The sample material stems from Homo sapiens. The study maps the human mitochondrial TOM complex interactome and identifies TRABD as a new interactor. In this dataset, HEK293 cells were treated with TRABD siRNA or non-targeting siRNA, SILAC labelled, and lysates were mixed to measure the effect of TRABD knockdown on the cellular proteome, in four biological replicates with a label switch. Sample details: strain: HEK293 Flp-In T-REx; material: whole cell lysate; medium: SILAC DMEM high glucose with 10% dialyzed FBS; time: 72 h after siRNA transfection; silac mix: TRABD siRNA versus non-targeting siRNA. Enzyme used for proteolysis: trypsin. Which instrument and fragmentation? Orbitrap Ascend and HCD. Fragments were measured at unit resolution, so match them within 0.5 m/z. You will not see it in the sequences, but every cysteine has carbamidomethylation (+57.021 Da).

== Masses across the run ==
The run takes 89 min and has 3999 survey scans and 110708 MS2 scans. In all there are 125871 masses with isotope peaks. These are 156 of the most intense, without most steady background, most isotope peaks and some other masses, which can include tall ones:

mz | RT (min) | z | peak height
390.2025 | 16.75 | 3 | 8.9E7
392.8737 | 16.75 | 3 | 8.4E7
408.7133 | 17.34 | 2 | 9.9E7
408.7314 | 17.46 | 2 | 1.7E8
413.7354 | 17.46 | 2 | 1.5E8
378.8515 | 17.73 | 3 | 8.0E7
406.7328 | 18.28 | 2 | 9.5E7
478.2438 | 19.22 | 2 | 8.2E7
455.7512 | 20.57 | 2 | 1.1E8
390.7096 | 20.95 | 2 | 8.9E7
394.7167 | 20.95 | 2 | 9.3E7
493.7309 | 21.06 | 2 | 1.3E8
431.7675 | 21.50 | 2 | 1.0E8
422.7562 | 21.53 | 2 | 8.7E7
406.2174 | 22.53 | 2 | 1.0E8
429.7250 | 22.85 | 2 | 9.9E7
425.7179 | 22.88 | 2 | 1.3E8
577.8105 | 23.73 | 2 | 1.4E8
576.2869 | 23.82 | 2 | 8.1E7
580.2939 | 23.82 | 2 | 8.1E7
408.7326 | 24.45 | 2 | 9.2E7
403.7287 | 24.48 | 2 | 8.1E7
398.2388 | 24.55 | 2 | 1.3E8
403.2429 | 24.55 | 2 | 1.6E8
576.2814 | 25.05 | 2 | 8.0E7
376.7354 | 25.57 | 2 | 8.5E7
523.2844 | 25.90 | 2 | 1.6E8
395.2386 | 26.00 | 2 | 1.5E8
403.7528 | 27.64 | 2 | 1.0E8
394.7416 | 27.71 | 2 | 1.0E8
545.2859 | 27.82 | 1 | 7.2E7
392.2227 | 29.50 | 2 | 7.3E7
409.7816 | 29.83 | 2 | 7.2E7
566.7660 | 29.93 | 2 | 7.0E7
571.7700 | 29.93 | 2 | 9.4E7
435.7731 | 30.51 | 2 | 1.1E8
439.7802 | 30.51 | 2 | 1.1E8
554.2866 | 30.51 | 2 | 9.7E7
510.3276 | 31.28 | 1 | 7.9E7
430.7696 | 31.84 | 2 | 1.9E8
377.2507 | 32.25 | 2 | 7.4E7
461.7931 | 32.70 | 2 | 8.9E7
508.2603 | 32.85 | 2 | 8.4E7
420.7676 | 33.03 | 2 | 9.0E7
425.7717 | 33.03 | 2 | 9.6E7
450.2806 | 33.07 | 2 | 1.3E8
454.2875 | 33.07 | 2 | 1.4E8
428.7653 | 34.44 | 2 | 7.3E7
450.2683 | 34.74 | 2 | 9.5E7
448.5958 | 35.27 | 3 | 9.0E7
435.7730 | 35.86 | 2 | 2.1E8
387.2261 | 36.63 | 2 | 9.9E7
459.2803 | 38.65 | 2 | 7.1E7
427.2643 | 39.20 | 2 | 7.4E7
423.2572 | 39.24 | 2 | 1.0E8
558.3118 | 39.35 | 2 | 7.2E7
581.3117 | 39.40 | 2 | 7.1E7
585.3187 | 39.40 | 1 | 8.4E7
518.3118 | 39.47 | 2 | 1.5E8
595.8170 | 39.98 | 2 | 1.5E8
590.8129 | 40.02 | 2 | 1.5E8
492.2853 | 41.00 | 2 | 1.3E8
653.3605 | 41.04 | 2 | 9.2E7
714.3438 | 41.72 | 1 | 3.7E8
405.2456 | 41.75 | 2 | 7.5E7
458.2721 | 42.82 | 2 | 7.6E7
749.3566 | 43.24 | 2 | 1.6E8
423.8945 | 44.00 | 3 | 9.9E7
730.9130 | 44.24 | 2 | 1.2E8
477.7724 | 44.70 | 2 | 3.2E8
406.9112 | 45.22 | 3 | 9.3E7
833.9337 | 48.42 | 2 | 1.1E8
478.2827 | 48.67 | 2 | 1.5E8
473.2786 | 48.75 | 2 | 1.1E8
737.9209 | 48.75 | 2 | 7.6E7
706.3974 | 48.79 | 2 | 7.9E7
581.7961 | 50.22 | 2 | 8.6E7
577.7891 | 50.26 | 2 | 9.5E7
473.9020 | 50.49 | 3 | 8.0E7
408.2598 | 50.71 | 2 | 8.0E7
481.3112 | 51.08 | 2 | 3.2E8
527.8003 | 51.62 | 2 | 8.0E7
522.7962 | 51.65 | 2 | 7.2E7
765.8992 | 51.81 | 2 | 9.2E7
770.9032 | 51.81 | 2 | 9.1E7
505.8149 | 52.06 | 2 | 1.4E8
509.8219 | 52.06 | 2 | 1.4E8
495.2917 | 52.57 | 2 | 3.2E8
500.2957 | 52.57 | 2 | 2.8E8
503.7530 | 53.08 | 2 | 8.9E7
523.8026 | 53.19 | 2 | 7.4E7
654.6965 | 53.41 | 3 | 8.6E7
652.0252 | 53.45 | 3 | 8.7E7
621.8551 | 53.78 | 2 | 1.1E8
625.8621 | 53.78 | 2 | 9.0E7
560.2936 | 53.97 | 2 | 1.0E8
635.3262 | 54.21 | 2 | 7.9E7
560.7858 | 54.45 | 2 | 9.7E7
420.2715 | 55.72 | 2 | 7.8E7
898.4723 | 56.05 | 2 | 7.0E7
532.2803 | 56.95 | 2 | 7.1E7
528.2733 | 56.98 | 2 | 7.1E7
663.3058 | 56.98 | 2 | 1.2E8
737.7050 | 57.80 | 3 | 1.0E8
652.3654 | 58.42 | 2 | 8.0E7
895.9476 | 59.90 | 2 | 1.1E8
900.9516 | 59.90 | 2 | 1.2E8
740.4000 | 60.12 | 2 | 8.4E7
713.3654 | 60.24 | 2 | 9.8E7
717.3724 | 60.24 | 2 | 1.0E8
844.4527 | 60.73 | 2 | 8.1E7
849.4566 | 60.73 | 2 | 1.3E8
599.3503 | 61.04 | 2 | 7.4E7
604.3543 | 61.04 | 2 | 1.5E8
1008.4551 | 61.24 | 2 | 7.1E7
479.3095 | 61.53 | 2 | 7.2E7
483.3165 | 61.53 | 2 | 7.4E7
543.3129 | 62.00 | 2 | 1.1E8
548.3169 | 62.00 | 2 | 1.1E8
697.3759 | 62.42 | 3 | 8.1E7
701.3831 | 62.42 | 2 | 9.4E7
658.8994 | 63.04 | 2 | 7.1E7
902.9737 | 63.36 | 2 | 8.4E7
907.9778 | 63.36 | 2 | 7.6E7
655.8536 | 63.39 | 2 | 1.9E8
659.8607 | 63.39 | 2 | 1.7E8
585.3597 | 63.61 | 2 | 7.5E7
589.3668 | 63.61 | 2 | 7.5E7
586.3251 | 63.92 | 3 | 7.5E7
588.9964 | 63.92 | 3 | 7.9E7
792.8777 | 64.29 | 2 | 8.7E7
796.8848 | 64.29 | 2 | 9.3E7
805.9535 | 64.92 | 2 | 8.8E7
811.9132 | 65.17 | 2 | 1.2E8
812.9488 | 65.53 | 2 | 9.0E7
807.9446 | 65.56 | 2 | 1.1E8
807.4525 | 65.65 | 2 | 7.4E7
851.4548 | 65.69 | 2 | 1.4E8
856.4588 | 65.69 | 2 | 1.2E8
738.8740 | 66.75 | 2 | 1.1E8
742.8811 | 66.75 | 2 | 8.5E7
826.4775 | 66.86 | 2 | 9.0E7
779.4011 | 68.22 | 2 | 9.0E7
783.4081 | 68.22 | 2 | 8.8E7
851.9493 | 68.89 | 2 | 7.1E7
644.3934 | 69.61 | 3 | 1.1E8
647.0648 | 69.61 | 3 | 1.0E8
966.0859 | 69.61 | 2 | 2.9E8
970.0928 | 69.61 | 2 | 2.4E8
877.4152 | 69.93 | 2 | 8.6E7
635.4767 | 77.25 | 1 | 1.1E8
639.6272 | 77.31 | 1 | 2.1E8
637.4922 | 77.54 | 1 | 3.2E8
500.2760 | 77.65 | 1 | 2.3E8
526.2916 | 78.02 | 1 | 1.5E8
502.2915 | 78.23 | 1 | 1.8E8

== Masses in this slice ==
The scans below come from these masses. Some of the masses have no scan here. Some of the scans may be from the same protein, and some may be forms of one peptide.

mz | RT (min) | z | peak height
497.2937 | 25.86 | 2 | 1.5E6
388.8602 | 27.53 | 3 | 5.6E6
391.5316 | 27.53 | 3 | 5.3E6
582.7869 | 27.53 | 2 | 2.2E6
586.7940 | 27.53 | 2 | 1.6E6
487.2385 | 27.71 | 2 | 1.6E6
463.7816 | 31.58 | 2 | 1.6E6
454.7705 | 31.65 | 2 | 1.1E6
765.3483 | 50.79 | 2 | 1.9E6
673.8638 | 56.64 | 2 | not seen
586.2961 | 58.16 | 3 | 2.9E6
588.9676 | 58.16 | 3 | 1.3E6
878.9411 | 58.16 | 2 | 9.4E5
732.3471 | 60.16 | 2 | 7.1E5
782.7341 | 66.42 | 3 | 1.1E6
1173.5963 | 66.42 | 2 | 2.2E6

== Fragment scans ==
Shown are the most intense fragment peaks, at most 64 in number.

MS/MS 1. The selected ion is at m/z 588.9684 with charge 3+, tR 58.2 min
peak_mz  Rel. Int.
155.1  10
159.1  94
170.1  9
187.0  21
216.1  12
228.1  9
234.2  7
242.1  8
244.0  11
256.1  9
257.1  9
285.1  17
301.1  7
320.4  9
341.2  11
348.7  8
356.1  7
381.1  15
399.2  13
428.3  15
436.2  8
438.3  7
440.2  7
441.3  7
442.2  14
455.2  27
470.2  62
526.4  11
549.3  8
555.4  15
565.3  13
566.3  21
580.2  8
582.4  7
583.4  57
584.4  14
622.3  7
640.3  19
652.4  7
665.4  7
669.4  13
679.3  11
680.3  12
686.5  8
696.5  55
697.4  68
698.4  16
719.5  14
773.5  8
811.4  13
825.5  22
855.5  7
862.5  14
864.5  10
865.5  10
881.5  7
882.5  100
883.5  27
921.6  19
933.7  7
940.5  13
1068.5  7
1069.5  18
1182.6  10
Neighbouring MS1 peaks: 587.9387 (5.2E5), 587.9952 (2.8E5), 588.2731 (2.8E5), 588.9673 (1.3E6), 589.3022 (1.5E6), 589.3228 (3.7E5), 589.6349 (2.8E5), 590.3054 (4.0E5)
Interpretation: HFNALGGWGELQNSVK(+8), 0.99
Interpreted peaks:
y1 155.1
immonium W 159.1
a2 257.1
b2 285.1
y3 341.2
b3-H2O 381.1
b3 399.2
y4-NH3 438.3
y4 455.2
b4 470.2
a5 555.4
b5-H2O or y5-H2O 565.3
b5-NH3 or y5-NH3 566.3
y5 or b5 583.4
b6-H2O 622.3
b6 640.3
a7 669.4
b7-H2O 679.3
b7-NH3 680.3
y6 696.5
b7 697.4
b7 iso1 698.4
y7 825.5
a8 855.5
y8-H2O 864.5
b8-H2O or y8-NH3 865.5
y8 882.5
b9 940.5
y9 1068.5
b10 1069.5
y11 or b11 1182.6

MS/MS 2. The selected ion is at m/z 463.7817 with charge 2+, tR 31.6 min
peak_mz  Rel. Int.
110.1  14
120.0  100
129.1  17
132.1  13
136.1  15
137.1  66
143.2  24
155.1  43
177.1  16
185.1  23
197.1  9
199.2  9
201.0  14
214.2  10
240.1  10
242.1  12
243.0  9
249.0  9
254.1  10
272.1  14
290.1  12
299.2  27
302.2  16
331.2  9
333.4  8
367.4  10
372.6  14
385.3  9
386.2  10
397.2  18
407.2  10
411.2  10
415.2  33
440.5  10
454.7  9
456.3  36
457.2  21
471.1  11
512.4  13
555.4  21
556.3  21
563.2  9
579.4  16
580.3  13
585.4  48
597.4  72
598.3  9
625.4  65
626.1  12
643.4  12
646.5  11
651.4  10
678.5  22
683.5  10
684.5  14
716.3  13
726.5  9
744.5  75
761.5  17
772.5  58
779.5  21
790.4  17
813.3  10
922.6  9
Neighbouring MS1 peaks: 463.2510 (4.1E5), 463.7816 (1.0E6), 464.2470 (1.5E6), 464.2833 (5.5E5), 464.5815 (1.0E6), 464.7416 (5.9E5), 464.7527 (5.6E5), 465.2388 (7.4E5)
Interpretation: FTR(+10)PLFK(+8), 0.99
Interpreted peaks:
y1-H2O 137.1
y1 155.1
b2 249.0
y2 302.2
b3-H2O 397.2
b3 or y3 415.2
precursor-H2O^2 454.7
y4 512.4
b5 625.4
y5 678.5
y6-H2O 761.5
b6 772.5
y6 779.5

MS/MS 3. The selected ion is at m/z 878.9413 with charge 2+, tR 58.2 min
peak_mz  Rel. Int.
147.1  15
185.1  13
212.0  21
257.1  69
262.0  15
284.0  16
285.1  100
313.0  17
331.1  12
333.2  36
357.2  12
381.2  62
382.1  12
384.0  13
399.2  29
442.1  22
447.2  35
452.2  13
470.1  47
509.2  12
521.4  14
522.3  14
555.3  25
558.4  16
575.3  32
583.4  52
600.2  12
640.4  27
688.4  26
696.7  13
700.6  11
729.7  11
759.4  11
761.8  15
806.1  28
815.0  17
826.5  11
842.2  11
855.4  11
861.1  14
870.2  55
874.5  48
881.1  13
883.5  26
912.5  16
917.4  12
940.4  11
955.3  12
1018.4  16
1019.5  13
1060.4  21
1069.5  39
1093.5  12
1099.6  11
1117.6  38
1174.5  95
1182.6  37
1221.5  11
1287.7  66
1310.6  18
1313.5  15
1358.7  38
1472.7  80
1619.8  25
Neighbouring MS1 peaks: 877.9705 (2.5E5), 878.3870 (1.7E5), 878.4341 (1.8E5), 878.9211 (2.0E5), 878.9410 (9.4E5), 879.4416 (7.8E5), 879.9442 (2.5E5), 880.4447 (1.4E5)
Compared with scan 1, the neutral mass is about 8.02 Da lighter. The peaks in common include scan 1's b2, b3, b4, b6, b9 and b10. Moved by the same mass: scan 1's y1 to 147.1, y3 to 333.2, y4 to 447.2, y6 to 688.4, y8 to 874.5.
Interpretation: HFNALGGWGELQNSVK, 0.99
Interpreted peaks:
y1 147.1
a2 257.1
b2 285.1
y3 333.2
b3-H2O 381.2
b3 399.2
a4 or b8^2 442.1
y4 447.2
b4-H2O 452.2
b4 470.1
a5 555.3
y5 575.3
b5 583.4
b6 640.4
y6 688.4
b15^2 806.1
a8 855.4
precursor-H2O^2 870.2
y8 874.5
b8 883.5
b9 940.4
y9 1060.4
b10 1069.5
y10-H2O 1099.6
y10 1117.6
y11 1174.5
b11 1182.6
y12 1287.7
b12 1310.6
y13 1358.7
y14 1472.7
y15 1619.8

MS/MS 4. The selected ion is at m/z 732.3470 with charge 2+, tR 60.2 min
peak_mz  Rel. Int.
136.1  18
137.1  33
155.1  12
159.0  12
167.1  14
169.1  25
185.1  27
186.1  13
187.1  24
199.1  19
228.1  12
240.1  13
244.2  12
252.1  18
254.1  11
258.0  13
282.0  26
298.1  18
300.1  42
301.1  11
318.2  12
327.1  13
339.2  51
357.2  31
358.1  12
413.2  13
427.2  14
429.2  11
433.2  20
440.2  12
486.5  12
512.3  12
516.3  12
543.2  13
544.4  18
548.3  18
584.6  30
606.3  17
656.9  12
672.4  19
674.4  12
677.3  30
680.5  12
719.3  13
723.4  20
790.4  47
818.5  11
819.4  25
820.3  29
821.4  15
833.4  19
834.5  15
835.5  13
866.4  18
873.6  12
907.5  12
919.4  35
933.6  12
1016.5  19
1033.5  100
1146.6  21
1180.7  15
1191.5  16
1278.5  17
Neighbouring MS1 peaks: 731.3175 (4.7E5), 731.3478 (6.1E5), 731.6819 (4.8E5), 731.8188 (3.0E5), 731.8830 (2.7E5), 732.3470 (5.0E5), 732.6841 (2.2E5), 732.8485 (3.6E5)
Interpretation: DTTINEIEDTFR(+10), 0.99
Interpreted peaks:
y1-H2O 167.1
y1 185.1
b2-H2O 199.1
b3-H2O 300.1
b3 318.2
b4-H2O 413.2
y3 433.2
y4 548.3
b6 674.4
y5 677.3
precursor-H2O^2 723.4
y6 790.4
y7 919.4
y8 1033.5
y9 1146.6

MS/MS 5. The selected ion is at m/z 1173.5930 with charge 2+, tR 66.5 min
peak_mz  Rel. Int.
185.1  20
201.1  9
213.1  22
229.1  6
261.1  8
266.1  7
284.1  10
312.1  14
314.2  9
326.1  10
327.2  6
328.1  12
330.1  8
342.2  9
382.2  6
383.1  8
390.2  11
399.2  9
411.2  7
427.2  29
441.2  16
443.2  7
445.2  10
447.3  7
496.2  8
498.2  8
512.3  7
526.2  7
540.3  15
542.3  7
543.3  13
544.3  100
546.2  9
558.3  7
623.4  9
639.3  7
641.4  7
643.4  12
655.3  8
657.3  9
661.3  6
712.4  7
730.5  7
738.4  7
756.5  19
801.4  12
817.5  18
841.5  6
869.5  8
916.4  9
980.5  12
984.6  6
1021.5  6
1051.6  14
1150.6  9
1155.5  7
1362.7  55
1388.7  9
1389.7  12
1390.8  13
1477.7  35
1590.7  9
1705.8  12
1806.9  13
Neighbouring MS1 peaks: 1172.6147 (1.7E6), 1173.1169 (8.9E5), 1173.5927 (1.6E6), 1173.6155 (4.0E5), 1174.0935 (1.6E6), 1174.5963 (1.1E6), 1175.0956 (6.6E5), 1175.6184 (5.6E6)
Interpretation: LVVDLTDIDPDVAYSSVPYEK(+8), 0.99
Interpreted peaks:
a2 185.1
b2 213.1
y2-H2O 266.1
y2 284.1
b3 312.1
a4 399.2
b4 427.2
y3 447.3
a5 512.3
y4-H2O 526.2
b5 540.3
y4 544.3
b6-H2O 623.4
b6 641.4
y5 643.4
y6-H2O 712.4
b7-H2O 738.4
b7 756.5
y7 817.5
a8 841.5
b8 869.5
y8 980.5
b9 984.6
y9 1051.6
y10 1150.6
y12 1362.7
y13 1477.7
y14 1590.7
y15 1705.8
y16 1806.9

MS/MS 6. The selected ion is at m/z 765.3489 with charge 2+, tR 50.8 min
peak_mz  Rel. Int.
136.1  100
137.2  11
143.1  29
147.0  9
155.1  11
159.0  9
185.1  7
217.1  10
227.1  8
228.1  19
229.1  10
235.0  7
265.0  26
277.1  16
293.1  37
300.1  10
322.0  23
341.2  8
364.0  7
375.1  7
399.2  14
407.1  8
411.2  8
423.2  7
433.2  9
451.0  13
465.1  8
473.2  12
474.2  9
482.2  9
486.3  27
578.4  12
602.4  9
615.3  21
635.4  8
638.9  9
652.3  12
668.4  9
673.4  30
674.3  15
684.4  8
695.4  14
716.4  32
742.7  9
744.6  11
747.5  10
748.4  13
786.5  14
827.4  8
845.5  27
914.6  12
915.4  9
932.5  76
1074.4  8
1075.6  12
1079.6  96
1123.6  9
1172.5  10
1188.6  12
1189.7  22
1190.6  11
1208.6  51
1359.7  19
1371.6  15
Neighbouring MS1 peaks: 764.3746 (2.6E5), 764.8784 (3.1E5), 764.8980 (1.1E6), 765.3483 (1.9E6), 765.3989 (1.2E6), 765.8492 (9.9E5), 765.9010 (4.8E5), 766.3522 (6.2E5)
Interpretation: SAYEFSETESMLK(+8), 0.99
Interpreted peaks:
immonium Y 136.1
y1 155.1
b2 159.0
b3 322.0
y3 399.2
a4 423.2
b4-H2O 433.2
y4 486.3
y5 615.3
y6 716.4
y7-H2O 827.4
y7 845.5
y8 932.5
y9 1079.6
y10 1208.6
y11 1371.6

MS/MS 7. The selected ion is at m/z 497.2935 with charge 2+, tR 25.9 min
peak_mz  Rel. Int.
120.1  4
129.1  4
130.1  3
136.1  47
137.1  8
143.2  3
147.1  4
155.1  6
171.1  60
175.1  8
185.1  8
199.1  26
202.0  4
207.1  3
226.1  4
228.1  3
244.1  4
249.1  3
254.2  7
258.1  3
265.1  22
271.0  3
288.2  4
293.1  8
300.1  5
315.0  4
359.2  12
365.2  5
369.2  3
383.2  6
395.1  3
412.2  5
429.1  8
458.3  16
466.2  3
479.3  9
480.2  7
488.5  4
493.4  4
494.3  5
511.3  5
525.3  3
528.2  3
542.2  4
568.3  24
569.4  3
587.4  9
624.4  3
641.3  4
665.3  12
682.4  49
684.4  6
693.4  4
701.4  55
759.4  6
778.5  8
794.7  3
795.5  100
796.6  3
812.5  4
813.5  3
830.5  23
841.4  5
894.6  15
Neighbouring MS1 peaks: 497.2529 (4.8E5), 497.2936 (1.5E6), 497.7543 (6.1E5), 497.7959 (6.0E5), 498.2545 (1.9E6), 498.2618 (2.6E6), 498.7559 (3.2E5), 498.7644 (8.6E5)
Interpretation: VVINGQEVK(+8), 0.99
Interpreted peaks:
y1 155.1
a2 171.1
b2 199.1
y2 254.2
y3-H2O 365.2
y3 383.2
b5-NH3 466.2
y4-NH3 494.3
y4 511.3
y5 568.3
y5 iso1 569.4
y6-NH3 665.3
y6 682.4
y7-NH3 778.5
y7 795.5
y7 iso1 796.6
y8 894.6

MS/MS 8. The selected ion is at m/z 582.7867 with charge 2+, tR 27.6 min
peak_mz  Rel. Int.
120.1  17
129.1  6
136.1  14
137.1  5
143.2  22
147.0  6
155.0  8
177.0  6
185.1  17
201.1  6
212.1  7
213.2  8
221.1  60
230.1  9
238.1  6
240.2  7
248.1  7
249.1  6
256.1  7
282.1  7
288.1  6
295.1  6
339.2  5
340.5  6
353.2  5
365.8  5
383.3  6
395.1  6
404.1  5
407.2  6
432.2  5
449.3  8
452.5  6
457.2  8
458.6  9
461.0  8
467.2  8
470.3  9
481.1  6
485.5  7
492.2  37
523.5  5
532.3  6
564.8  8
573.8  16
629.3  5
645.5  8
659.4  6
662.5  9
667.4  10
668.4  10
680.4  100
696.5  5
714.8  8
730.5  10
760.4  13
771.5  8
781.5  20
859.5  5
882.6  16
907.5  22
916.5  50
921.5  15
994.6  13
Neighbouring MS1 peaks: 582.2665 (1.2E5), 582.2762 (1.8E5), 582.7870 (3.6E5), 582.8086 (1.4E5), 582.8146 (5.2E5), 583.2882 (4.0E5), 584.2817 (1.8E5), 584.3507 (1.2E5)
Interpretation: TFGETHPFTK, 0.99
Interpreted peaks:
immonium F 120.1
y1-H2O 129.1
y1 147.0
a2 221.1
y2-H2O 230.1
y2 248.1
b3-H2O 288.1
y6^2 365.8
y3 395.1
a4 407.2
y4 492.2
y9^2 532.3
precursor-H2O^2 573.8
y5 629.3
y6 730.5
y7 859.5
y8 916.5

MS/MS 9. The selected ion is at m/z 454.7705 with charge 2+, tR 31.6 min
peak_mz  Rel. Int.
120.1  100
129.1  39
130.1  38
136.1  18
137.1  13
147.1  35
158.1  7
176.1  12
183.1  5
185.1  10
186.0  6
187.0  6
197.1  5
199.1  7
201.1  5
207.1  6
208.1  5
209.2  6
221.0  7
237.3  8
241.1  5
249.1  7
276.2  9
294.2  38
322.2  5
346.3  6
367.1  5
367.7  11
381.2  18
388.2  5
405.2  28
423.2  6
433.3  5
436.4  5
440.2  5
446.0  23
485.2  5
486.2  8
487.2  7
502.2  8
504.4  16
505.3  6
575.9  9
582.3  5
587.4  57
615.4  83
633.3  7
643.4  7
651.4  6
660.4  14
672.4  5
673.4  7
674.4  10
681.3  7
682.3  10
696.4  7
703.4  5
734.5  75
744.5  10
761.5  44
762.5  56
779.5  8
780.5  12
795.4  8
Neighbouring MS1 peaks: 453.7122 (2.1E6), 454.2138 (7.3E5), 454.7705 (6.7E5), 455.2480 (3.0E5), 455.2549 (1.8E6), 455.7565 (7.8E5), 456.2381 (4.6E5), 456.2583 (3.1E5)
Compared with scan 2, this peptide measures about 18.02 Da lighter. Recurring here: that scan's b2. Shifted by that mass: scan 2's y5 to 660.4, y6 to 761.5.
Interpretation: FTRPLFK, 0.99
Interpreted peaks:
y1-H2O 129.1
y1 147.1
b2 249.1
y2-H2O 276.2
y2 294.2
y6^2 381.2
b3-NH3 388.2
b3 405.2
precursor-H2O^2 446.0
b4-NH3 485.2
b4 502.2
y4 504.4
y4 iso1 505.3
b5 615.4
y5-NH3 643.4
y5 660.4
b6-H2O or y6-NH3 744.5
y6 761.5
b6 762.5

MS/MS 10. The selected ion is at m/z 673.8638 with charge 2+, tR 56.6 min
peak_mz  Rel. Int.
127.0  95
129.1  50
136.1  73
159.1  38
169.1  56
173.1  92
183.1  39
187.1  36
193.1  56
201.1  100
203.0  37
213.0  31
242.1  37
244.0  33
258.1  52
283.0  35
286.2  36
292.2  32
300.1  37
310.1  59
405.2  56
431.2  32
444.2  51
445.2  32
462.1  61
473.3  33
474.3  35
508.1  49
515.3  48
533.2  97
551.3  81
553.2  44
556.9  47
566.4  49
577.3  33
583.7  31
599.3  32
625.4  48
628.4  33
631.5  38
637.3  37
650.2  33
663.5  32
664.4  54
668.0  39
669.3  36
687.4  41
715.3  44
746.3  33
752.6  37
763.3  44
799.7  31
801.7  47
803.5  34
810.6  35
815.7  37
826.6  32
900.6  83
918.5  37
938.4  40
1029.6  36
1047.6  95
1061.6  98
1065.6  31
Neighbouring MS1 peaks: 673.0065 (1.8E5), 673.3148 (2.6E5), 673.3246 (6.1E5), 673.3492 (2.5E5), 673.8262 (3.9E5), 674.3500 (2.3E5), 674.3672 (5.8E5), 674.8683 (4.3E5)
Interpretation: SLVFANSISCIK(+8), 0.99
Interpreted peaks:
a2 173.1
b2-H2O 183.1
b2 201.1
b3 300.1
y4 515.3
y5 628.4
y6 715.3
y8 900.6
y9 1047.6

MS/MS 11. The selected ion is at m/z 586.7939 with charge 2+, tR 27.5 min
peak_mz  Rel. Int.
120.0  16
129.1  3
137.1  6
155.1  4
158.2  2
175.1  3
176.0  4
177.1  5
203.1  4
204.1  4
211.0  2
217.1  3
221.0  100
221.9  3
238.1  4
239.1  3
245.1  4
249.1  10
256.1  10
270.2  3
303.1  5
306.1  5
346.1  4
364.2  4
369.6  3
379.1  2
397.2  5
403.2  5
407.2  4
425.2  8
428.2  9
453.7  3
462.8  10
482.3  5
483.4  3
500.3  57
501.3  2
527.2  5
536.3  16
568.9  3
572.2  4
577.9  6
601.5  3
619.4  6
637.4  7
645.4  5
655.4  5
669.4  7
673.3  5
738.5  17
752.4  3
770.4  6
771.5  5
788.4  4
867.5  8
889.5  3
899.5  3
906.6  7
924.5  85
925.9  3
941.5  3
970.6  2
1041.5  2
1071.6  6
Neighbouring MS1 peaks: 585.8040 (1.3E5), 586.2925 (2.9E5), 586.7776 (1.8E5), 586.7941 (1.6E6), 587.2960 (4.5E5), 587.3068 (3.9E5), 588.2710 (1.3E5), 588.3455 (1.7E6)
Compared with scan 8, the neutral mass is about 8.01 Da heavier. Moved by the same mass: that scan's y1 to 155.1, y2 to 256.1, y3 to 403.2, y4 to 500.3, y5 to 637.4.
Interpretation: TFGETHPFTK(+8), 0.99
Interpreted peaks:
immonium F 120.0
y1-H2O 137.1
y1 155.1
a2 221.0
y2-H2O 238.1
b2 249.1
y2 256.1
b3 306.1
y3 403.2
a4 407.2
y7-H2O^2 425.2
y8^2 462.8
y4-H2O 482.3
y4 500.3
y4 iso1 501.3
b5 536.3
precursor-H2O^2 577.9
y5-H2O 619.4
y5 637.4
b6-H2O 655.4
b6 673.3
y6 738.5
b7-H2O 752.4
b7 770.4
y7 867.5
b8-H2O 899.5
y8-H2O 906.6
y8 924.5
y9 1071.6

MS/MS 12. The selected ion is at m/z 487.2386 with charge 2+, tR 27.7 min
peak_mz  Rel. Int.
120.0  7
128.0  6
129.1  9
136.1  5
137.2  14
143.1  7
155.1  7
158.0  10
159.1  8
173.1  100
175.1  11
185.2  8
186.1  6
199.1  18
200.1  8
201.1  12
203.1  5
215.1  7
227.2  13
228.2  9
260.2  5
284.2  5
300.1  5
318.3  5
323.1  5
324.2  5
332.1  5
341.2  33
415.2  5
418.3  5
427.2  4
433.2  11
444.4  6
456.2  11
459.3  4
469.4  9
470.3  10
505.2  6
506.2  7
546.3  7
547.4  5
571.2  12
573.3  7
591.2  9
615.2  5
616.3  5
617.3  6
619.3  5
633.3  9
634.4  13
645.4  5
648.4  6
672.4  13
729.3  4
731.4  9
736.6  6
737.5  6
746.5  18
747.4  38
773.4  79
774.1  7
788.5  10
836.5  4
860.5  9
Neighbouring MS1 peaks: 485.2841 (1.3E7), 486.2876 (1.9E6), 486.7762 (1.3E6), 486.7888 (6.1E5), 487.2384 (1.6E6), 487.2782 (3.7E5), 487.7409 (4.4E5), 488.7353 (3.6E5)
Interpretation: SITTDDWK(+8), 0.99
Interpreted peaks:
y1-H2O 137.2
y1 155.1
immonium W 159.1
a2 173.1
b2 201.1
b3-H2O 284.2
y2-H2O 323.1
y2 341.2
y3 456.2
y4 571.2
b6-H2O 615.2
b6 633.3
y5 672.4
y6 773.4

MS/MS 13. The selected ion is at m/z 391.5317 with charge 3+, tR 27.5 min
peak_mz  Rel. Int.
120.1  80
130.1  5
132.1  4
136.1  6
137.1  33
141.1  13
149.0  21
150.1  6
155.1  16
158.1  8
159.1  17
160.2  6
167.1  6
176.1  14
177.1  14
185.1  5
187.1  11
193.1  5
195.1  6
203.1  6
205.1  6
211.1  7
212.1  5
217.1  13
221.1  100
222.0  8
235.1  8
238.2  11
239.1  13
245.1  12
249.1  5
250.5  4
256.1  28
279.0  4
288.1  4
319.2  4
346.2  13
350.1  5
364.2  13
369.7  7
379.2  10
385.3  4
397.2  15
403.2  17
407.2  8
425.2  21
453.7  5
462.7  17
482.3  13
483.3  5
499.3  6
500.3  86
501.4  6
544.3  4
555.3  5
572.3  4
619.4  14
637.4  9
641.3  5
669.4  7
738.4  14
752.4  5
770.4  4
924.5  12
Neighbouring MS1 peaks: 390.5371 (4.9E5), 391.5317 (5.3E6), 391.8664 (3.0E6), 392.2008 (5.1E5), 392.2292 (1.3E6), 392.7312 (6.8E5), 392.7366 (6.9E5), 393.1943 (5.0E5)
The same neutral mass as scan 11, at another charge and at about the same time. Recurring here: that scan's y1, y2, y3, y4, y5, y6, y8 and y8^2.
Interpretation: TFGETHPFTK(+8), 0.99
Interpreted peaks:
immonium F 120.1
y1-H2O 137.1
y1 155.1
a2 221.1
y2-H2O 238.2
y2-NH3 239.1
b2 249.1
y2 256.1
b3-H2O 288.1
y5^2 319.2
y6^2 369.7
y3-H2O 385.3
y3 403.2
a4 407.2
y8^2 462.7
y4-H2O 482.3
y4 500.3
y4 iso1 501.4
y5-H2O 619.4
y5 637.4
y6 738.4
b7-H2O 752.4
b7 770.4
y8 924.5

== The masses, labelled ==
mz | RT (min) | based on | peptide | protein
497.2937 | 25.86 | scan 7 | VVINGQEVK(+8) | LTA4H
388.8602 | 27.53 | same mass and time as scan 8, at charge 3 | TFGETHPFTK | LTA4H
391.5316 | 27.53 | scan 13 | TFGETHPFTK(+8) | LTA4H
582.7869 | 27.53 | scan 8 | TFGETHPFTK | LTA4H
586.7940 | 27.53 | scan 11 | TFGETHPFTK(+8) | LTA4H
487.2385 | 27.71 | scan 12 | SITTDDWK(+8) | LTA4H
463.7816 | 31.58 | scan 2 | FTR(+10)PLFK(+8) | LTA4H
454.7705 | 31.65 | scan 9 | FTRPLFK | LTA4H
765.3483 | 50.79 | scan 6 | SAYEFSETESMLK(+8) | LTA4H
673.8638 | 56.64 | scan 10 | SLVFANSISCIK(+8) | DDX24
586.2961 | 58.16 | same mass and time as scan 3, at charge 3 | HFNALGGWGELQNSVK | LTA4H
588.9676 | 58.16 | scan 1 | HFNALGGWGELQNSVK(+8) | LTA4H
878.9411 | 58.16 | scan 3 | HFNALGGWGELQNSVK | LTA4H
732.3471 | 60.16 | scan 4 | DTTINEIEDTFR(+10) | ATP6V1F
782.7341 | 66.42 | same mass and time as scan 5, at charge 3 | LVVDLTDIDPDVAYSSVPYEK(+8) | LTA4H
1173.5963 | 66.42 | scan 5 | LVVDLTDIDPDVAYSSVPYEK(+8) | LTA4H

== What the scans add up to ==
- Scans 1, 2, 3, 5, 6, 7, 8, 9, 11, 12 and 13: 7 peptides of Leukotriene A-4 hydrolase (LTA4H, P09960). These scans cover residues 65-73, 231-243, 340-386, 419-426 and 567-573 of its 611 residues.